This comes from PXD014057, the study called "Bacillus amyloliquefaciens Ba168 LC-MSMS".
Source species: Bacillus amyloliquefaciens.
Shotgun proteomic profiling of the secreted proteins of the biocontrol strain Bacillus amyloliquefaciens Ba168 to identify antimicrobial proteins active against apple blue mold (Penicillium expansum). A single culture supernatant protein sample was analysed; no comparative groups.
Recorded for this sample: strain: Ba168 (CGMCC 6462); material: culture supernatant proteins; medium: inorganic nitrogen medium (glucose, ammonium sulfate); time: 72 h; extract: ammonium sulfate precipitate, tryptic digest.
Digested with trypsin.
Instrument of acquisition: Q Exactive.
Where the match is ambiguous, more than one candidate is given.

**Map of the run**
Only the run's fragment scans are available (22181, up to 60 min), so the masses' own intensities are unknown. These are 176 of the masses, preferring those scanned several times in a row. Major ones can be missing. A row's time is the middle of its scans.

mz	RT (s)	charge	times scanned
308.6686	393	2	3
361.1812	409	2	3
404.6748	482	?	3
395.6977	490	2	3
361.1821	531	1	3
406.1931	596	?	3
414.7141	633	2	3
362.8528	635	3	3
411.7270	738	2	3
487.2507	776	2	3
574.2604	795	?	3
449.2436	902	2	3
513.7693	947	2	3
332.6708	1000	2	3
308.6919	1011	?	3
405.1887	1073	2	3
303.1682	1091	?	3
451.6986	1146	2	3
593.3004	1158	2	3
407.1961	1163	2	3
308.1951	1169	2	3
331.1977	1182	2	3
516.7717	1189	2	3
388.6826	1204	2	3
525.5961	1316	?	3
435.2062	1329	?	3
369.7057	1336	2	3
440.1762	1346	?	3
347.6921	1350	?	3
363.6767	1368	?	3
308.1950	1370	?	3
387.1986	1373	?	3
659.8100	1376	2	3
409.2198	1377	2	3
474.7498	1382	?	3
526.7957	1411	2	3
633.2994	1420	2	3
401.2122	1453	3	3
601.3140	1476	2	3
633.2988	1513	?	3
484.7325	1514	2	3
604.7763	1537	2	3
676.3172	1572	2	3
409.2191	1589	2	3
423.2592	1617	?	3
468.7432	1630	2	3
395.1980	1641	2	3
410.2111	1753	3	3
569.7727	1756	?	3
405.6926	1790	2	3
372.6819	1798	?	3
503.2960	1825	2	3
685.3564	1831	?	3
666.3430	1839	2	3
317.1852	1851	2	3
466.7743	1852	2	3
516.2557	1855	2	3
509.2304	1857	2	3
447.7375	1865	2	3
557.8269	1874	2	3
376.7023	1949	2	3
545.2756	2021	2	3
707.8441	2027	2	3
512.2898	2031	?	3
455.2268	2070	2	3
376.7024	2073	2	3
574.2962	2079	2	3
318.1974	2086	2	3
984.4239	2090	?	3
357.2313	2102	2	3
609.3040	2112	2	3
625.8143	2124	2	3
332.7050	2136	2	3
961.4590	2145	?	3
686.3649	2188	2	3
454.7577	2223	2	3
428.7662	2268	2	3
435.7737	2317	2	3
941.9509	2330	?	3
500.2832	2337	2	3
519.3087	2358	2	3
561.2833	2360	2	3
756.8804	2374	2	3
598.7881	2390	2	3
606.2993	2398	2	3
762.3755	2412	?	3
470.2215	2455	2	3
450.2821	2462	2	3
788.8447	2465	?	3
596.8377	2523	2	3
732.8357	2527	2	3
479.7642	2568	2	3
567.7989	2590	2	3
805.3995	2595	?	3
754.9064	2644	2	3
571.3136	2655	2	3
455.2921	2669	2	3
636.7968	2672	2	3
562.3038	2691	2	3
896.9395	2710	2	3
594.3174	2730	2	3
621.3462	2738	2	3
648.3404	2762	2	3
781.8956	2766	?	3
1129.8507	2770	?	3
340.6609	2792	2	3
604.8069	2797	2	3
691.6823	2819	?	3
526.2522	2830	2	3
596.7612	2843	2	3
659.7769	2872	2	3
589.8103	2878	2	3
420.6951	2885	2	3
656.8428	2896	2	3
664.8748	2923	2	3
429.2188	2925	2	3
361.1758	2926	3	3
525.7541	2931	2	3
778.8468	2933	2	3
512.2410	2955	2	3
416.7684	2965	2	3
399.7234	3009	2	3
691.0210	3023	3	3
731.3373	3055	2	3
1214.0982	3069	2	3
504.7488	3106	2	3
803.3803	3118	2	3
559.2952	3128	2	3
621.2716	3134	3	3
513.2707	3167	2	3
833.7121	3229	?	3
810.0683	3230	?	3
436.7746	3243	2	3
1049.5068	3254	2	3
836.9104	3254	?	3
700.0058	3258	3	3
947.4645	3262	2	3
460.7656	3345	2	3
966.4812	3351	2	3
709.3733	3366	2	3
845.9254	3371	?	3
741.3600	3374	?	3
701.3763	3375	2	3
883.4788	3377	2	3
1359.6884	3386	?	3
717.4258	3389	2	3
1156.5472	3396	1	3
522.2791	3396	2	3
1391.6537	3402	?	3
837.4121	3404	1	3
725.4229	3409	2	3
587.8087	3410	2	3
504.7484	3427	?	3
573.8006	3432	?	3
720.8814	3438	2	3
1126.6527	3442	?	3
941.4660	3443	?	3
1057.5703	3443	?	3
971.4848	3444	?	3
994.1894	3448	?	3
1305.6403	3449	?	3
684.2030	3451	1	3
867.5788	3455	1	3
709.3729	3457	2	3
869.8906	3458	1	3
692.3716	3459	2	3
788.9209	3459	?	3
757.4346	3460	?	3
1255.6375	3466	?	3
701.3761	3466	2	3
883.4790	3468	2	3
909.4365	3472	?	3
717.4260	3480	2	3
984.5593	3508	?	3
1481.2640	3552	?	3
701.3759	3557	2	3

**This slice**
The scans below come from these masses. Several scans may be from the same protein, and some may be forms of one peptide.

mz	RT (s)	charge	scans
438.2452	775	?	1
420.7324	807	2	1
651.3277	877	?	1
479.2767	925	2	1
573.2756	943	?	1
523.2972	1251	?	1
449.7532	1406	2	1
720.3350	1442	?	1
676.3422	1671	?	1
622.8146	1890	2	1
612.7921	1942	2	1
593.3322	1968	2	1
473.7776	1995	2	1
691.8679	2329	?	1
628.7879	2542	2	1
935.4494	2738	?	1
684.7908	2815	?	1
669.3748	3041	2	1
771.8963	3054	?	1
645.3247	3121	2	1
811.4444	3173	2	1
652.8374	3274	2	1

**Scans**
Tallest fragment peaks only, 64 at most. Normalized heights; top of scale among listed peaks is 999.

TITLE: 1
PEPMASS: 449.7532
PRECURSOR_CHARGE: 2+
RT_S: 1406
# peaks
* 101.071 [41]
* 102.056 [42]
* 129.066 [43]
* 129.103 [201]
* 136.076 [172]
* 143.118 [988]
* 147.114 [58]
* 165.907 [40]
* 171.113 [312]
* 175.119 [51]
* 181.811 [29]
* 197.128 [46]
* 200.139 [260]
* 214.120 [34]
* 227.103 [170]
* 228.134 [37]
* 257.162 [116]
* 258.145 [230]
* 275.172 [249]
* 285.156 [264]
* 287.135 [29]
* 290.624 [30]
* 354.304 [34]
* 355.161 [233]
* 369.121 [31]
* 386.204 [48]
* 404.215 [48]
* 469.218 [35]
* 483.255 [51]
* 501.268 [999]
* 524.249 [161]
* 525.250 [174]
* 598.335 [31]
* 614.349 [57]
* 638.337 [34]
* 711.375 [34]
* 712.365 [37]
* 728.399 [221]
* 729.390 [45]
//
Peptide candidates:
#1 AVNIPEQK (very high)
Assignments: 101.071 (imm Q); 102.056 (imm E); 129.103 (y1-H2O); 143.118 (a2); 147.114 (y1); 171.113 (b2); 200.139 (int(NI-CO)); 214.120 (int(VN)); 227.103 (int(PE)); 228.134 (int(NI)); 257.162 (a3); 258.145 (y2-NH3); 275.172 (y2); 285.156 (b3); 355.161 (int(PEQ)); 386.204 (y3-H2O); 404.215 (y3); 483.255 (y4-H2O); 501.268 (y4); 614.349 (y5); 711.375 (y6-NH3); 728.399 (y6)

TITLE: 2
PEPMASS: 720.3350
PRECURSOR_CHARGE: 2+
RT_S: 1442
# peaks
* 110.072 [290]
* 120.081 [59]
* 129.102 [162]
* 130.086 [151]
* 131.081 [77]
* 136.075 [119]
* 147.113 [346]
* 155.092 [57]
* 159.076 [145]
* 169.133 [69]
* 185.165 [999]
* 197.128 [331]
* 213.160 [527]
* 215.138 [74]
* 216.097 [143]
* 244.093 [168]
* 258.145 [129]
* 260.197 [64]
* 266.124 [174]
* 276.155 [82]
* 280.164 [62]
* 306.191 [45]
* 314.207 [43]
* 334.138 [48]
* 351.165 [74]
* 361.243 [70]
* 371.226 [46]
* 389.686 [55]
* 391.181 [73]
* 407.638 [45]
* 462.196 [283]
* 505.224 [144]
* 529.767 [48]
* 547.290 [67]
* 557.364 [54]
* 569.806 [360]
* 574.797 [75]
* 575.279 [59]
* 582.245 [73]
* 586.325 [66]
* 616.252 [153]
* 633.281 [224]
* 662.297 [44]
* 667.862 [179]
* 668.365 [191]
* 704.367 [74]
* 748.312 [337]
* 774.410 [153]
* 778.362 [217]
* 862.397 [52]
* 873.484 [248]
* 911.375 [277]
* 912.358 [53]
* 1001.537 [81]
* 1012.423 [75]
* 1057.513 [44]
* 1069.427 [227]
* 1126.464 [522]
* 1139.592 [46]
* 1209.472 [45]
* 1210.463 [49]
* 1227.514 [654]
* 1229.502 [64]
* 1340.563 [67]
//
Peptide candidates:
#1 VLTGGTYDQNDEK (very high)
Assignments: 129.102 (y1-H2O); 130.086 (y1-NH3); 131.081 (int(TG-CO)); 136.075 (imm Y); 147.113 (y1); 159.076 (int(TG)); 185.165 (a2); 197.128 (int(LT-H2O)); 213.160 (b2); 215.138 (int(LT)); 216.097 (int(TGG)); 244.093 (int(DQ)); 258.145 (y2-H2O); 276.155 (y2); 314.207 (b3); 371.226 (b4); 391.181 (y3); 505.224 (y4); 616.252 (y5-NH3); 633.281 (y5); 748.312 (y6); 911.375 (y7); 1012.423 (y8); 1126.464 (y10); 1227.514 (y11)

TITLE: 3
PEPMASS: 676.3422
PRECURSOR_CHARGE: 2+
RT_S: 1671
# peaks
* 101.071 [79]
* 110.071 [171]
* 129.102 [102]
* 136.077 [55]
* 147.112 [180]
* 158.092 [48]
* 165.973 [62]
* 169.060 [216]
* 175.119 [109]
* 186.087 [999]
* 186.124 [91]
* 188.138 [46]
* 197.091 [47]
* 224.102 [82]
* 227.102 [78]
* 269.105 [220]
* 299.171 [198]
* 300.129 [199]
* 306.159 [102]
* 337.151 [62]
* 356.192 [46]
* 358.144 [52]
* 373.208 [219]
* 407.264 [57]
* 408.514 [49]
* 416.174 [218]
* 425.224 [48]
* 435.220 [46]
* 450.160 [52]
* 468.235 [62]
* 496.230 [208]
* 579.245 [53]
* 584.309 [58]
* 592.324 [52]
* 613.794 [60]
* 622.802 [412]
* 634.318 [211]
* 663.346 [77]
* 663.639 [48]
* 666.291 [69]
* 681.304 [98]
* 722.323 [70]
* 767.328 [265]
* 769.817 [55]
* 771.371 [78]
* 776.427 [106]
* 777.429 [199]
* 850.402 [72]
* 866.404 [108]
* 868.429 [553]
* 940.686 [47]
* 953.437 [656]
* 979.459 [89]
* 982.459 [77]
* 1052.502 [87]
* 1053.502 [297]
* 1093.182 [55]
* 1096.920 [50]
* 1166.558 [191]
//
Peptide candidates:
#1 GQIGQPHGGFPEK (very high)
Assignments: 101.071 (imm Q); 110.071 (imm H); 129.102 (y1-H2O); 147.112 (y1); 158.092 (a2); 169.060 (b2-NH3); 186.087 (b2); 299.171 (b3); 356.192 (b4); 373.208 (y3); 496.230 (int(PHGGF)); 634.318 (y6); 771.371 (y7); 868.429 (y8); 1053.502 (y10)

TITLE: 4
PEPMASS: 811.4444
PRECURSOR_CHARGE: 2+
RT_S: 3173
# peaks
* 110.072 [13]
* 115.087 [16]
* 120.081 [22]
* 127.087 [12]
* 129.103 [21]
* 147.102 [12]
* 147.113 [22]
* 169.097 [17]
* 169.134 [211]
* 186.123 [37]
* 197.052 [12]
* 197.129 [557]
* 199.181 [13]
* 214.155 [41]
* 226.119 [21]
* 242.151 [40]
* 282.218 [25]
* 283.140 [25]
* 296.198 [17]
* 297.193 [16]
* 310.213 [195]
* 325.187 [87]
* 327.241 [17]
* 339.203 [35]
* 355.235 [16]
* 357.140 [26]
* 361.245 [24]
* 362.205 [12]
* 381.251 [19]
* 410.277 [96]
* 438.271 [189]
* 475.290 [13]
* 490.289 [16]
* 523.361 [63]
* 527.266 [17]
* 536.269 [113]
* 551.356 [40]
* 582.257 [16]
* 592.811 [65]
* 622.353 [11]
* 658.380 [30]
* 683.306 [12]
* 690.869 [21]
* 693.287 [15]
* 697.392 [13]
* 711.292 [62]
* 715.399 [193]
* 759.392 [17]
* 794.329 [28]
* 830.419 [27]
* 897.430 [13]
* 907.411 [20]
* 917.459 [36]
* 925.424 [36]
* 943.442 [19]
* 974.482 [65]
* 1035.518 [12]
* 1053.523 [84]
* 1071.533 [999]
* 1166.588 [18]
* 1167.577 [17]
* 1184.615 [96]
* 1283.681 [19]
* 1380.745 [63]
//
Peptide candidates:
#1 AGIPVIPGSDGPAETLK (very high)
Assignments: 129.103 (y1-H2O); 147.113 (y1); 169.097 (int(PA)); 169.134 (int(PV-CO)); 197.129 (int(PV)); 214.155 (a3); 226.119 (int(GPA)); 242.151 (b3); 310.213 (int(IPV)); 339.203 (b4); 357.140 (int(PGSD)); 361.245 (y3); 410.277 (a5); 438.271 (b5); 490.289 (y4); 523.361 (a6); 527.266 (y11-H2O++); 536.269 (y11++); 551.356 (b6); 592.811 (y12++); 658.380 (y6); 690.869 (y14++); 697.392 (y7-H2O); 715.399 (y7); 830.419 (y8); 917.459 (y9); 974.482 (y10); 1053.523 (y11-H2O); 1071.533 (y11); 1167.577 (y12-NH3); 1184.615 (y12); 1283.681 (y13); 1380.745 (y14)

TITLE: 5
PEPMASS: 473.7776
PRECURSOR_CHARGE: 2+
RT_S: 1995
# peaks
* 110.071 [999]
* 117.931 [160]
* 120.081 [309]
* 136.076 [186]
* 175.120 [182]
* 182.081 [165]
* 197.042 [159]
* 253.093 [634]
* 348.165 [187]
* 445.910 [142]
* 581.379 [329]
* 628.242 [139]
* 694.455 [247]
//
Peptide candidates:
#1 HDIPIVPR (high)
Assignments: 110.071 (imm H); 175.120 (y1); 253.093 (b2); 348.165 (b3-H2O); 581.379 (y5); 694.455 (y6)

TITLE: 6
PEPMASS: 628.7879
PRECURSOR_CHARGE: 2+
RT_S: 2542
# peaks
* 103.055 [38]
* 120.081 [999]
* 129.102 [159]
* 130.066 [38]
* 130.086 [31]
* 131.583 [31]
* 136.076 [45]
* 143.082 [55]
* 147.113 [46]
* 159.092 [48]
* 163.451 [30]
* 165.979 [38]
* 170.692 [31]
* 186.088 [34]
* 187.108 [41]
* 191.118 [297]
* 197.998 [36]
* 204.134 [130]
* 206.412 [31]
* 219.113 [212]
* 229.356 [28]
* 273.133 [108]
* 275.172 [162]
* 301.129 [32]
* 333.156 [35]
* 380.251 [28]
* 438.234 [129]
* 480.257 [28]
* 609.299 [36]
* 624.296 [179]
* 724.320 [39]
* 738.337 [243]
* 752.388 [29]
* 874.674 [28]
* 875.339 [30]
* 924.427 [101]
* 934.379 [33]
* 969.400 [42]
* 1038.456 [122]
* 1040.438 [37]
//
Peptide candidates:
#1 FANWNGEYAGK (very high)
Assignments: 120.081 (imm F); 129.102 (y1-H2O); 130.086 (y1-NH3); 136.076 (imm Y); 147.113 (y1); 159.092 (imm W); 186.088 (int(AN)); 187.108 (y2-NH3); 191.118 (a2); 204.134 (y2); 219.113 (b2); 273.133 (int(NW-CO)); 275.172 (y3); 301.129 (int(NW)); 333.156 (b3); 438.234 (y4); 624.296 (y6); 738.337 (y7); 924.427 (y8); 1038.456 (y9)

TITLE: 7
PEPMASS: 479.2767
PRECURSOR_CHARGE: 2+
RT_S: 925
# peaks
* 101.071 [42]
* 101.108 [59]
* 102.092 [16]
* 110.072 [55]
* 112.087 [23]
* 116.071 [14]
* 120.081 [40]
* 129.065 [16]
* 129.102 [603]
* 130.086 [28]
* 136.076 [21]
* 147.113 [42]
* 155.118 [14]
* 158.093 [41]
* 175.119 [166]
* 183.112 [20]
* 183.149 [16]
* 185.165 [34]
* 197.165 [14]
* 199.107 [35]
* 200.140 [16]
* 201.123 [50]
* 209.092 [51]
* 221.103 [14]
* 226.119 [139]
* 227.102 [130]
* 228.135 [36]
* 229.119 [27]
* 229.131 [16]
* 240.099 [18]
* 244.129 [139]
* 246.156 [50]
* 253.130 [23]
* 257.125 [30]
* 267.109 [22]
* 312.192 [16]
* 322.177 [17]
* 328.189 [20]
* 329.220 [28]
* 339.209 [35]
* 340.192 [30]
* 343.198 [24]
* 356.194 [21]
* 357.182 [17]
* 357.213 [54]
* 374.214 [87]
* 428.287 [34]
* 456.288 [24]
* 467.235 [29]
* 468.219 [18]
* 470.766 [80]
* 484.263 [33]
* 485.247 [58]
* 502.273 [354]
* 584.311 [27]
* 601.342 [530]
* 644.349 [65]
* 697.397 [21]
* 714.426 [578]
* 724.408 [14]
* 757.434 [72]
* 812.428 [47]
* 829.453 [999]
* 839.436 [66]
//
Peptide candidates:
#1 KDIVQQAR (very high)
Assignments: 101.071 (imm Q); 101.108 (a1); 112.087 (imm R-NH3); 158.093 (y1-NH3); 175.119 (y1); 200.140 (int(VQ-CO)); 201.123 (int(DI-CO)); 226.119 (b2-H2O); 227.102 (b2-NH3); 228.135 (int(VQ)); 229.119 (int(DI)); 229.131 (y2-NH3); 244.129 (b2); 246.156 (y2); 257.125 (int(QQ)); 328.189 (int(DIV)); 329.220 (a3); 356.194 (int(VQQ)); 357.213 (b3); 374.214 (y3); 470.766 (parent-NH3++); 484.263 (y4-H2O); 485.247 (y4-NH3); 502.273 (y4); 584.311 (y5-NH3); 601.342 (y5); 697.397 (y6-NH3); 714.426 (y6); 812.428 (y7-NH3); 829.453 (y7)

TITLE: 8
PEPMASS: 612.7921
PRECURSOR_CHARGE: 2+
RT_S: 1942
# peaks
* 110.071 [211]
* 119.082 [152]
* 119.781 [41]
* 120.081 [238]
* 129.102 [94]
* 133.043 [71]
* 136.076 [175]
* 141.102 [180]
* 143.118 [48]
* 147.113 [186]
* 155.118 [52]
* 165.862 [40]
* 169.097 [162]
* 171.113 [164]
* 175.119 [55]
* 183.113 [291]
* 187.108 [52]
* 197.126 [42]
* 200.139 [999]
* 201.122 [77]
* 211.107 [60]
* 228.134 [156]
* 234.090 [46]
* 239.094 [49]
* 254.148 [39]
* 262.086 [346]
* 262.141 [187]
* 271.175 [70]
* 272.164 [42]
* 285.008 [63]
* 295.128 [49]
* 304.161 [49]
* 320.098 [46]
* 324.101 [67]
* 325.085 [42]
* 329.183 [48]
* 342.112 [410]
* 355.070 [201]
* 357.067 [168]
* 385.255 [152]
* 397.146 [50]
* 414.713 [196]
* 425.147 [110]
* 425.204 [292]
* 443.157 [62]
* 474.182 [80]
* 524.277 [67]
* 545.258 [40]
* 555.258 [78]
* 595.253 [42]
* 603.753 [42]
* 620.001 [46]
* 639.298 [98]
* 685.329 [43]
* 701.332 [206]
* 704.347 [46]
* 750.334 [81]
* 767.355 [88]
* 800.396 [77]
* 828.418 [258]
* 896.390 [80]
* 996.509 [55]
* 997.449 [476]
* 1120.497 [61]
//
Peptide candidates:
#1 NLTEQDVYDK (very high)
Assignments: 129.102 (y1-H2O); 136.076 (imm Y); 147.113 (y1); 200.139 (a2); 211.107 (b2-NH3); 228.134 (b2); 262.141 (y2); 329.183 (b3); 425.204 (y3); 474.182 (int(TEQD)); 524.277 (y4); 639.298 (y5); 750.334 (y6-NH3); 767.355 (y6); 896.390 (y7); 997.449 (y8)

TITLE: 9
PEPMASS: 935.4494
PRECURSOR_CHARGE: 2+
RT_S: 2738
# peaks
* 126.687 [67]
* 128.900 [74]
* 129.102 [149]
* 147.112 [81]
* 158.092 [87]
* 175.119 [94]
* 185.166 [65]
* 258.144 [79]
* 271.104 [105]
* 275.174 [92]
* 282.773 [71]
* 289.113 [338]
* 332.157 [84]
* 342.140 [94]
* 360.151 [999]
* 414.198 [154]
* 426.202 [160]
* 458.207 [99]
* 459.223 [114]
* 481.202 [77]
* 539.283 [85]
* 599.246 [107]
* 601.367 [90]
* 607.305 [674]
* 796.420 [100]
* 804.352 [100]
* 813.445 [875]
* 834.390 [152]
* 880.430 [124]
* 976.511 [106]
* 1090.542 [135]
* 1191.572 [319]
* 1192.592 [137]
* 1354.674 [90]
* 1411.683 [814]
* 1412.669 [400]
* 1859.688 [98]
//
Peptide candidates:
#1 SSNAVGYTNYPDNVIQK (very high)
Assignments: 129.102 (y1-H2O); 147.112 (y1); 258.144 (y2-NH3); 271.104 (b3-H2O); 275.174 (y2); 289.113 (b3); 332.157 (a4); 342.140 (b4-H2O); 360.151 (b4); 426.202 (int(PDNV)); 459.223 (b5); 539.283 (int(PDNVI)); 601.367 (y5); 796.420 (y7-NH3); 813.445 (y7); 976.511 (y8); 1090.542 (y9); 1354.674 (y11); 1411.683 (y12)

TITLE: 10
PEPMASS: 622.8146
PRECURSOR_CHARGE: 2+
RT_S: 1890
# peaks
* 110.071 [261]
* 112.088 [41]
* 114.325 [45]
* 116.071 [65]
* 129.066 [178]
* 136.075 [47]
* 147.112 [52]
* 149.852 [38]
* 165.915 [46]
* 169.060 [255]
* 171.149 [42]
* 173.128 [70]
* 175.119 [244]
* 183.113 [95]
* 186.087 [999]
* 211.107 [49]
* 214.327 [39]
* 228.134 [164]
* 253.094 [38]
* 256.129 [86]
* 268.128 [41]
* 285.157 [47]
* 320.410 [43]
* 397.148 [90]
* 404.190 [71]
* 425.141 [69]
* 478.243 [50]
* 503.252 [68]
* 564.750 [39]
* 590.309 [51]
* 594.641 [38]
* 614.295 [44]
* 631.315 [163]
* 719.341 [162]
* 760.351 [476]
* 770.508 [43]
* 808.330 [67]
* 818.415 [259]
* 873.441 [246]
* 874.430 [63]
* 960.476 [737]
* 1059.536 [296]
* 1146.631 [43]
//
Peptide candidates:
#1 GQVSIEQVNDR (very high)
Assignments: 112.088 (imm R-NH3); 169.060 (b2-NH3); 175.119 (y1); 186.087 (b2); 228.134 (int(QV)); 268.128 (b3-NH3); 285.157 (b3); 404.190 (y3); 503.252 (y4); 614.295 (parent-NH3++); 631.315 (y5); 760.351 (y6); 873.441 (y7); 960.476 (y8); 1059.536 (y9)

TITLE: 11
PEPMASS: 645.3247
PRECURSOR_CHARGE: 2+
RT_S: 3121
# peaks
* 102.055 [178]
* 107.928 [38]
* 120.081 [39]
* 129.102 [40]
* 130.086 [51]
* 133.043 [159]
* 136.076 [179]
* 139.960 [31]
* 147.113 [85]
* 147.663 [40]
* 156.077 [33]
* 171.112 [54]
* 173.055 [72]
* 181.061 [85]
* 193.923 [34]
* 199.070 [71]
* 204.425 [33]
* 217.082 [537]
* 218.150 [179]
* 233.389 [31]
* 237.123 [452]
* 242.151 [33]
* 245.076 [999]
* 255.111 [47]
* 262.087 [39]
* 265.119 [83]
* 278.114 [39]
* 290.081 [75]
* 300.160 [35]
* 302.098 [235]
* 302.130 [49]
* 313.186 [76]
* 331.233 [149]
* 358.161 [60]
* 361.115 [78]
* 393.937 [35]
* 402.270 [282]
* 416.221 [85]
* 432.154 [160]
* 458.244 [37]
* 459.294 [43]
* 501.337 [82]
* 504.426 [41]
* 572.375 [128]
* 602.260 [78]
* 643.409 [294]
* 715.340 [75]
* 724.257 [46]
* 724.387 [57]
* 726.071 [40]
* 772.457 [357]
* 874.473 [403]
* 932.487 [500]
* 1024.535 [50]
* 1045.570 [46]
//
Peptide candidates:
#1 DEIC(cam)EAAVALAK (very high)
Assignments: 102.055 (imm E); 129.102 (y1-H2O); 130.086 (y1-NH3); 133.043 (imm C(cam)); 147.113 (y1); 171.112 (int(AV)); 217.082 (a2); 218.150 (y2); 242.151 (int(AAV)); 245.076 (b2); 262.087 (int(C(cam)E-CO)); 290.081 (int(C(cam)E)); 313.186 (int(AAVA)); 331.233 (y3); 358.161 (b3); 361.115 (int(C(cam)EA)); 402.270 (y4); 432.154 (int(C(cam)EAA)); 501.337 (y5); 572.375 (y6); 643.409 (y7); 772.457 (y8); 932.487 (y9); 1045.570 (y10)

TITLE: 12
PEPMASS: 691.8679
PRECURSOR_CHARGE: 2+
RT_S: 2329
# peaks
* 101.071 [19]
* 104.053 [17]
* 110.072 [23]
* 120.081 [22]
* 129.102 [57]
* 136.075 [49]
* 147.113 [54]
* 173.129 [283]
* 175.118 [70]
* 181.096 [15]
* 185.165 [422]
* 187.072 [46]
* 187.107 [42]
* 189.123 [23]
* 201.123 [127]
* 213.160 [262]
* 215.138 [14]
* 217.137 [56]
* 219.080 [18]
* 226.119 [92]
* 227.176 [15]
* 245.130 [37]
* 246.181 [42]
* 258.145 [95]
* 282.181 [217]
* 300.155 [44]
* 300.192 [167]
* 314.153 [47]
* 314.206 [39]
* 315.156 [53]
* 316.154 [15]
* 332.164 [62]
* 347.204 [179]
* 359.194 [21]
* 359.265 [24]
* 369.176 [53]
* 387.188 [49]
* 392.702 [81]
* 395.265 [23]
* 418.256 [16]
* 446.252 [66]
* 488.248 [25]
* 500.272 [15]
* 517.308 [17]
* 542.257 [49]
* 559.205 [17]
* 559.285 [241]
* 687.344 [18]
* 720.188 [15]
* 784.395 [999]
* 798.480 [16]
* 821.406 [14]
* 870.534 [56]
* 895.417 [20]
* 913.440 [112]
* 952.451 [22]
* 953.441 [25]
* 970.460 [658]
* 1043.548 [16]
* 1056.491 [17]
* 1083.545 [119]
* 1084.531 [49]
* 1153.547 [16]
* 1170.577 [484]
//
Peptide candidates:
#1 LVSIGEPQPDATR (very high)
Assignments: 101.071 (imm Q); 173.129 (int(SI-CO)); 175.118 (y1); 185.165 (a2); 187.072 (int(GE)); 187.107 (int(VS)); 201.123 (int(SI)); 213.160 (b2); 226.119 (int(PQ)); 258.145 (int(SIG)); 282.181 (b3-H2O); 300.155 (int(IGE)); 300.192 (b3); 347.204 (y3); 387.188 (int(SIGE)); 392.702 (y7++); 395.265 (b4-H2O); 542.257 (y5-NH3); 559.285 (y5); 687.344 (y6); 784.395 (y7); 913.440 (y8); 952.451 (y9-H2O); 953.441 (y9-NH3); 970.460 (y9); 1083.545 (y10); 1153.547 (y11-NH3); 1170.577 (y11)

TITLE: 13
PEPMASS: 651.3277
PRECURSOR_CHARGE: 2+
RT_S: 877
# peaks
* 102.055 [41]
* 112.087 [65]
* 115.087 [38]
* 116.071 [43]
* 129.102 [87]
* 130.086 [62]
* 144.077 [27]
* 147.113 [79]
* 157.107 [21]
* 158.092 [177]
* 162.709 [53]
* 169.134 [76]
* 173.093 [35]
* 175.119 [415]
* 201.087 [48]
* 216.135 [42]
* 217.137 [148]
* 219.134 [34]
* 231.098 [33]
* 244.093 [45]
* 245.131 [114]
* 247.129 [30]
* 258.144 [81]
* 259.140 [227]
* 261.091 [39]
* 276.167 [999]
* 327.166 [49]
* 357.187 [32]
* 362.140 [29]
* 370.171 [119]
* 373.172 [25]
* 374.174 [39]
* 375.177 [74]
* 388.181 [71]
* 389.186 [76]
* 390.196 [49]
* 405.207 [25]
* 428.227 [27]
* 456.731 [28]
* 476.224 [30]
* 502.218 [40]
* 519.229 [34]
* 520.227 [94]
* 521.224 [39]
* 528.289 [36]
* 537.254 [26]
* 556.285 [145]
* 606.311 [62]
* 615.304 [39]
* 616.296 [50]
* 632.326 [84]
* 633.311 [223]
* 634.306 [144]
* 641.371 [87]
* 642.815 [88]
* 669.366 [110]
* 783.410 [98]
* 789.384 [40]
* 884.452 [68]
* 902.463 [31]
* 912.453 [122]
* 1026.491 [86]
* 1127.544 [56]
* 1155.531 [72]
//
Peptide candidates:
#1 RAEAQINENEK (very high)
Assignments: 102.055 (imm E); 112.087 (imm R-NH3); 129.102 (y1-H2O); 130.086 (y1-NH3); 147.113 (y1); 258.144 (y2-H2O); 357.187 (b3); 373.172 (y3-NH3); 390.196 (y3); 428.227 (b4); 456.731 (b8++); 502.218 (y4-NH3); 528.289 (a5); 556.285 (b5); 641.371 (a6); 642.815 (parent-NH3++); 669.366 (b6); 783.410 (b7); 884.452 (a8); 912.453 (b8); 1026.491 (b9); 1127.544 (y10-H2O); 1155.531 (b10)

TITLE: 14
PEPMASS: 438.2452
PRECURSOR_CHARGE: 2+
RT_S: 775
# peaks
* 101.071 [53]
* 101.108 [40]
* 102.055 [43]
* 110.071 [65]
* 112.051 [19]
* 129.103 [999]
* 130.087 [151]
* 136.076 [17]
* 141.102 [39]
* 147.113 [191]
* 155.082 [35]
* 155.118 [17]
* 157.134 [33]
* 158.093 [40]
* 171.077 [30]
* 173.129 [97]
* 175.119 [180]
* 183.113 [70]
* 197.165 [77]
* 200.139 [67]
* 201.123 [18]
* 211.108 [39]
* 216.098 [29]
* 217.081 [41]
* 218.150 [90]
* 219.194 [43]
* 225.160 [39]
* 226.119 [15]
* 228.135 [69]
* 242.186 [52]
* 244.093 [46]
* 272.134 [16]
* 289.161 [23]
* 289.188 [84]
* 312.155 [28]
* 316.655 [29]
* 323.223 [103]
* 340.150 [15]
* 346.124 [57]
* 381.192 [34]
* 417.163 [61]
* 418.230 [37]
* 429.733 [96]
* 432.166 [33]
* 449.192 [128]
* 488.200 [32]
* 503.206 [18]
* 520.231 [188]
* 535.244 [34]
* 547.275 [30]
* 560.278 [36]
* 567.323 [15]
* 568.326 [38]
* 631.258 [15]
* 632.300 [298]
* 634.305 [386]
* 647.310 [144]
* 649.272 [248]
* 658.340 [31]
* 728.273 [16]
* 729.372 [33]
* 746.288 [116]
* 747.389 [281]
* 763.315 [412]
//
Peptide candidates:
#1 KLSEEAAK (very high)
Assignments: 101.108 (a1); 102.055 (imm E); 129.103 (y1-H2O); 130.087 (y1-NH3); 147.113 (y1); 200.139 (y2-H2O); 201.123 (y2-NH3); 218.150 (y2); 225.160 (b2-NH3); 242.186 (b2); 289.188 (y3); 346.124 (int(SEE)); 417.163 (int(SEEA)); 418.230 (y4); 429.733 (parent-NH3++); 547.275 (y5); 634.305 (y6); 658.340 (b6); 729.372 (b7); 747.389 (y7)

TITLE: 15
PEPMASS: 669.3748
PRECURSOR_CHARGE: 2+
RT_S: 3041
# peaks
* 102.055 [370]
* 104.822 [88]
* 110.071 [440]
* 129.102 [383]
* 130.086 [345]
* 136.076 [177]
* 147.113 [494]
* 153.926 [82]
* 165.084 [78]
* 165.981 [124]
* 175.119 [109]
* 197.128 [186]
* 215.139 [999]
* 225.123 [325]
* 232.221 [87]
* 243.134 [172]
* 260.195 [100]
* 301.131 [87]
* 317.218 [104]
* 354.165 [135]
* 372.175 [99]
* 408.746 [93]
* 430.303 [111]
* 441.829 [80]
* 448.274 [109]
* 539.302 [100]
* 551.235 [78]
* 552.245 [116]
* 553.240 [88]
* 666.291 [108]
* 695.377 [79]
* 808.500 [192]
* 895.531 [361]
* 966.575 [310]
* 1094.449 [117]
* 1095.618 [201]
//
Peptide candidates:
#1 ELEASGAHILGIK (very high)
Assignments: 102.055 (a1); 110.071 (imm H); 129.102 (y1-H2O); 130.086 (y1-NH3); 147.113 (y1); 215.139 (a2); 225.123 (b2-H2O); 243.134 (b2); 260.195 (y2); 317.218 (y3); 354.165 (b3-H2O); 372.175 (b3); 430.303 (y4); 448.274 (y9++); 539.302 (y11-H2O++); 808.500 (y8); 895.531 (y9); 966.575 (y10); 1095.618 (y11)

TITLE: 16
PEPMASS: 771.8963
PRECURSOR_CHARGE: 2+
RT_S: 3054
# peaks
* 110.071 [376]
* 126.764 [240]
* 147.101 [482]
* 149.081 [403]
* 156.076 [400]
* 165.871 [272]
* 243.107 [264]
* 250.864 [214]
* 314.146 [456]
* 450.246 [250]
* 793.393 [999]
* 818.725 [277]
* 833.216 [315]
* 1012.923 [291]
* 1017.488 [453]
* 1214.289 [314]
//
Peptide candidates:
#1 NAGAIVSHPFGSVMR (high)
Assignments: 110.071 (imm H); 243.107 (b3); 314.146 (b4); 793.393 (y7); 1017.488 (y9)

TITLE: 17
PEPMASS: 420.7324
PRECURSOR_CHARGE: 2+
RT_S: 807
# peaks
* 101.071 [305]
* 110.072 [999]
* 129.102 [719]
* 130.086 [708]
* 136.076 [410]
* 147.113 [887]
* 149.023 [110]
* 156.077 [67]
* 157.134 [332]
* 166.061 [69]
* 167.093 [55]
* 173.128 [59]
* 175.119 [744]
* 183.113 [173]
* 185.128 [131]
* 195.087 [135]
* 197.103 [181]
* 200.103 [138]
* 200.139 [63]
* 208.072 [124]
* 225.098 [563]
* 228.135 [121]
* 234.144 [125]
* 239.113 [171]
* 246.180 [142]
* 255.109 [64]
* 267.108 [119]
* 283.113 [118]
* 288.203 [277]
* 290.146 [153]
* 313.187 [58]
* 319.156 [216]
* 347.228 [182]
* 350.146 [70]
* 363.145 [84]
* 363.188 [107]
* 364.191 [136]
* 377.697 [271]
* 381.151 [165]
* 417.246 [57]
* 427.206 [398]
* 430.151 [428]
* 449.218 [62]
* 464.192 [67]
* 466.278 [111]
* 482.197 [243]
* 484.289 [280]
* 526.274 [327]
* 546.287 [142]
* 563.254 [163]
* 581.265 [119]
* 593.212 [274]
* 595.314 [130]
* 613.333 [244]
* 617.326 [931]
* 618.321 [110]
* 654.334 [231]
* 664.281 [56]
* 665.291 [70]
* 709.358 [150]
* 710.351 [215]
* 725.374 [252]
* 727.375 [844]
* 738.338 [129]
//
Peptide candidates:
#1 INEHTVK (very high)
Assignments: 110.072 (imm H); 129.102 (y1-H2O); 130.086 (y1-NH3); 147.113 (y1); 200.139 (a2); 228.135 (b2); 246.180 (y2); 347.228 (y3); 364.191 (y6++); 381.151 (int(NEH)); 466.278 (y4-H2O); 482.197 (int(NEHT)); 484.289 (y4); 613.333 (y5); 709.358 (y6-H2O); 710.351 (y6-NH3); 727.375 (y6)
Probably mixed in: LAQVHDR (2+, m/z 419.73): 175.119 (y1); 185.128 (b2); 290.146 (y2); 313.187 (b3); 427.206 (y3); 526.274 (y4); 654.334 (y5); 725.374 (y6)

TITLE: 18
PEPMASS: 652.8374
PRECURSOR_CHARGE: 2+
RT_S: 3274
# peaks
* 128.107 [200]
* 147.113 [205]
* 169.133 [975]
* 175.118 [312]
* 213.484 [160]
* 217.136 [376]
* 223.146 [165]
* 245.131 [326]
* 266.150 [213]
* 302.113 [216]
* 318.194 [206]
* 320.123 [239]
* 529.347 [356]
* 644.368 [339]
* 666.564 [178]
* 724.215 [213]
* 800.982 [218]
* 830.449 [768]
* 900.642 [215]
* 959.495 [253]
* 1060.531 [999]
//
Peptide candidates:
#1 IMTEWDIVAAR (very high)
Assignments: 175.118 (y1); 217.136 (a2); 245.131 (b2); 302.113 (int(WD)); 529.347 (y5); 644.368 (y6); 830.449 (y7); 959.495 (y8); 1060.531 (y9)

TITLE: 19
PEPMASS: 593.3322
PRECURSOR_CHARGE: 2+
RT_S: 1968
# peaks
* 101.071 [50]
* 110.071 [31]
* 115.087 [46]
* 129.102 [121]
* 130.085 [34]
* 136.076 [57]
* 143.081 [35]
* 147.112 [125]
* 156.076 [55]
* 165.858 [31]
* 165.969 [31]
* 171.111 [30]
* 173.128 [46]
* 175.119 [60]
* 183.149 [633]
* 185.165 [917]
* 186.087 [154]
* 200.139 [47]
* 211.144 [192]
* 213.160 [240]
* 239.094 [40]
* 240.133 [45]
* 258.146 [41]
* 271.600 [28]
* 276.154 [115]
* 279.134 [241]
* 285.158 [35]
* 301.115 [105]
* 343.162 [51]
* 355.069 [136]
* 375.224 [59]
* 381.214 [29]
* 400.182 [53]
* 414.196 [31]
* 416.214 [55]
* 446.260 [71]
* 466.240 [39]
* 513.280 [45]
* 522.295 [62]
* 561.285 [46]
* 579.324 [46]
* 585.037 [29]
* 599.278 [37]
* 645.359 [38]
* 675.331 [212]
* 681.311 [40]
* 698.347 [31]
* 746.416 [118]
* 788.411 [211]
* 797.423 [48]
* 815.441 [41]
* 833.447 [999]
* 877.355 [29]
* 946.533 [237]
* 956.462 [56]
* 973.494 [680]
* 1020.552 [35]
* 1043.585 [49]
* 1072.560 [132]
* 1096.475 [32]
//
Peptide candidates:
#1 IVGQINDAVEK (high)
Assignments: 101.071 (imm Q); 129.102 (y1-H2O); 130.085 (y1-NH3); 147.112 (y1); 171.111 (int(AV)); 185.165 (a2); 186.087 (int(GQ)); 213.160 (b2); 258.146 (y2-H2O); 276.154 (y2); 301.115 (int(NDA)); 343.162 (int(IND)); 375.224 (y3); 381.214 (b4-NH3); 400.182 (int(NDAV)); 414.196 (int(INDA)); 446.260 (y4); 561.285 (y5); 675.331 (y6); 788.411 (y7); 956.462 (y9-NH3); 973.494 (y9); 1072.560 (y10)

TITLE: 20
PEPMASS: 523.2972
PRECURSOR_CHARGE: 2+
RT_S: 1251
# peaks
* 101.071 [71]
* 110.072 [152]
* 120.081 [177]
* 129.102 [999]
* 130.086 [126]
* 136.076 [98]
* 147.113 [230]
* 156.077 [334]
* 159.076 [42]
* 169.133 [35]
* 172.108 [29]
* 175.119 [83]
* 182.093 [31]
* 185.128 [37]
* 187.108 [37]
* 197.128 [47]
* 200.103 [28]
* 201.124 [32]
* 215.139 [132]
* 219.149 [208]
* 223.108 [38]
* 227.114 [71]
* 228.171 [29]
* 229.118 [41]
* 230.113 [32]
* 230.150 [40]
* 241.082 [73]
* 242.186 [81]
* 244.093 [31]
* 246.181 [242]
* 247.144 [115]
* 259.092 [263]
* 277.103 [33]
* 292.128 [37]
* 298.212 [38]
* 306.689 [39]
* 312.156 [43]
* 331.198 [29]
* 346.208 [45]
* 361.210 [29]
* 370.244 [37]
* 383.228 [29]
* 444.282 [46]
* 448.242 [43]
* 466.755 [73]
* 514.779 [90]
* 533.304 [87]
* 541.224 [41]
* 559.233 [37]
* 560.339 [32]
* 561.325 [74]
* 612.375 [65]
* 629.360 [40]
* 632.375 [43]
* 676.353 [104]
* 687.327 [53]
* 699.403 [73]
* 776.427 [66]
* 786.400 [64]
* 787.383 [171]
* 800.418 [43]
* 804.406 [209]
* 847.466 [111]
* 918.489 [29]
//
Peptide candidates:
#1 LKQDLSDVK (very high)
Assignments: 101.071 (imm Q); 129.102 (y1-H2O); 130.086 (y1-NH3); 147.113 (y1); 228.171 (y2-H2O); 242.186 (b2); 246.181 (y2); 361.210 (y3); 370.244 (b3); 448.242 (y4); 466.755 (y8++); 514.779 (parent-NH3++); 561.325 (y5); 676.353 (y6); 786.400 (y7-H2O); 787.383 (y7-NH3); 800.418 (b7); 804.406 (y7)
Probably mixed in: QAAGSVTASVR (2+, m/z 523.78): 175.119 (y1); 200.103 (b2); 533.304 (y5); 632.375 (y6); 776.427 (y8); 847.466 (y9)

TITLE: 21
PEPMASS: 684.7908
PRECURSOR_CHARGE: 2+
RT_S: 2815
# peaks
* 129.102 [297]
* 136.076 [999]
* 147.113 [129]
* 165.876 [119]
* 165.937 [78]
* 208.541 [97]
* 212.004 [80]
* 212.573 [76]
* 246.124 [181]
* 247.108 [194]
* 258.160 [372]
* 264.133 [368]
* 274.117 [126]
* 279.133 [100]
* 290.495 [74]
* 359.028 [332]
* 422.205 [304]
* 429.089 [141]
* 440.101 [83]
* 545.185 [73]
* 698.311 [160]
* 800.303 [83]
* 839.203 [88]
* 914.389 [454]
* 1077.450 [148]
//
Peptide candidates:
#1 QYYSEFESGMK (very high)
Assignments: 129.102 (y1-H2O); 136.076 (imm Y); 147.113 (y1); 264.133 (a2); 274.117 (b2-H2O); 422.205 (y4); 698.311 (y6); 914.389 (y8); 1077.450 (y9)

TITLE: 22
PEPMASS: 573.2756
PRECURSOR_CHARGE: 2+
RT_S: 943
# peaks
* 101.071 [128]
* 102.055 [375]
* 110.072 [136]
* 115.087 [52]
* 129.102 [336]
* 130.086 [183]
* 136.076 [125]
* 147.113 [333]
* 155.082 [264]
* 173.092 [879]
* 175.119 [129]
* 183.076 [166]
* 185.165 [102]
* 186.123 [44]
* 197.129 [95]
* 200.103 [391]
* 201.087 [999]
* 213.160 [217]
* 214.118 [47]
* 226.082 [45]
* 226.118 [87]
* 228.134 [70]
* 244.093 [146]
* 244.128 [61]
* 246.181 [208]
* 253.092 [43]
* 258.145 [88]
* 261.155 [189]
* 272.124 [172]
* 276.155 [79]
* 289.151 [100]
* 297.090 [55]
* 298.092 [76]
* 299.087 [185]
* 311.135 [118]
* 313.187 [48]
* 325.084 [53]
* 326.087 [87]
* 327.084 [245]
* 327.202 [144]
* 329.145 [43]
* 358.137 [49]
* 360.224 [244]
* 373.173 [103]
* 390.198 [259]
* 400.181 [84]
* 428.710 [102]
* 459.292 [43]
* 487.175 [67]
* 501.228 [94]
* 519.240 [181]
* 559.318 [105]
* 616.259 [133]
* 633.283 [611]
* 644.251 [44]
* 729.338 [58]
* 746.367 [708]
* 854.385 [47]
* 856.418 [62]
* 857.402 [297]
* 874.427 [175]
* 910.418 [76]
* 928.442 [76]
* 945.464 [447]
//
Against scan 13, the neutral mass is about 156.10 Da lighter. The peaks in common include scan 13's y1 and y3. Shifted by that mass: that scan's b3 to 201.087 (b2 here), b4 to 272.124 (b3 here), b5 to 400.181 (b4 here).
Peptide candidates:
#1 AEAQINENEK (very high)
Assignments: 101.071 (imm Q); 102.055 (imm E); 129.102 (y1-H2O); 130.086 (y1-NH3); 147.113 (y1); 173.092 (a2); 183.076 (b2-H2O); 200.103 (int(AQ)); 201.087 (b2); 226.082 (int(NE-H2O)); 228.134 (int(IN)); 244.093 (int(NE)); 244.128 (a3); 258.145 (y2-H2O); 272.124 (b3); 276.155 (y2); 311.135 (int(EAQ-H2O)); 313.187 (int(AQI)); 329.145 (int(EAQ)); 358.137 (int(NEN)); 373.173 (y3-NH3); 390.198 (y3); 400.181 (b4); 428.710 (y7-H2O++); 487.175 (int(NENE)); 501.228 (y4-H2O); 519.240 (y4); 616.259 (y5-NH3); 633.283 (y5); 729.338 (y6-NH3); 746.367 (y6); 856.418 (y7-H2O); 857.402 (y7-NH3); 874.427 (y7); 928.442 (y8-NH3); 945.464 (y8)

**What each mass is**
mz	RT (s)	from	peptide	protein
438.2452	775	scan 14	KLSEEAAK	gabD
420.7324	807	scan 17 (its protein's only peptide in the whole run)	INEHTVK	mecA (rests on one peptide)
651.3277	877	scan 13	RAEAQINENEK	Cell fate (Sporulation/competence/biofilm development) regulator YmcA (YheA/YmcA/DUF963 family) (A0AAP7N8I1)
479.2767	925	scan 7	KDIVQQAR	Cell fate (Sporulation/competence/biofilm development) regulator YmcA (YheA/YmcA/DUF963 family) (A0AAP7N8I1)
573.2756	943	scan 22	AEAQINENEK	Cell fate (Sporulation/competence/biofilm development) regulator YmcA (YheA/YmcA/DUF963 family) (A0AAP7N8I1)
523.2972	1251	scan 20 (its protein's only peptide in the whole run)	LKQDLSDVK	Uncharacterized protein (A0A9Q3LFW1) (rests on one peptide)
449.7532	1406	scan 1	AVNIPEQK	pyc
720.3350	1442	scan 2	VLTGGTYDQNDEK	gabD
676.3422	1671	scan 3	GQIGQPHGGFPEK	pyc
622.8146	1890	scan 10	GQVSIEQVNDR	Anti-sigma regulatory factor (A0A9Q3QIK6)
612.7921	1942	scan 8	NLTEQDVYDK	pyc
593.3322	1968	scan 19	IVGQINDAVEK	gabD
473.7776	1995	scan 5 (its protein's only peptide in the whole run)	HDIPIVPR	glcD (rests on one peptide)
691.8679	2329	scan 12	LVSIGEPQPDATR	pyc
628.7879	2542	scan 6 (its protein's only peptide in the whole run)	FANWNGEYAGK	UPF0344 protein BKP66_04295 (A0AAP7N9Q1) (rests on one peptide)
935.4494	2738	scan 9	SSNAVGYTNYPDNVIQK	pyc
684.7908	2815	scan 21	QYYSEFESGMK	pyc
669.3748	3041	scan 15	ELEASGAHILGIK	pyc
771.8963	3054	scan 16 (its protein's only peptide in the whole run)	NAGAIVSHPFGSVMR	carbonic anhydrase (A0A9Q3QHW4) (rests on one peptide)
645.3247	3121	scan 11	DEIC(cam)EAAVALAK	pyc
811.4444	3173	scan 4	AGIPVIPGSDGPAETLK	pyc
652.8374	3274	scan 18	IMTEWDIVAAR	Anti-sigma regulatory factor (A0A9Q3QIK6)

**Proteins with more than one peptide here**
- Scans 1, 3, 4, 8, 9, 11, 12, 15 and 21: 9 peptides of Pyruvate carboxylase (pyc, A0AAP4DHZ3). These scans cover residues 131-147, 258-269, 329-336, 616-632, 700-712, 813-823, 893-902, 918-930 and 1030-1042 of its 1148 residues.
- Scans 2, 14 and 19: 3 peptides of Aldehyde dehydrogenase (gabD, A0AAP3YGD9). These scans cover residues 285-292, 317-327 and 331-343 of its 462 residues.
- Scans 7, 13 and 22: 3 peptides of Cell fate (Sporulation/competence/biofilm development) regulator YmcA (YheA/YmcA/DUF963 family) (BKP66_00975, A0AAP7N8I1). These scans cover residues 7-14 and 31-41 of its 143 residues.
- Scans 10 and 18: 2 peptides of Anti-sigma regulatory factor (PV946_15675, A0A9Q3QIK6). These scans cover residues 9-19 and 57-67 of its 133 residues.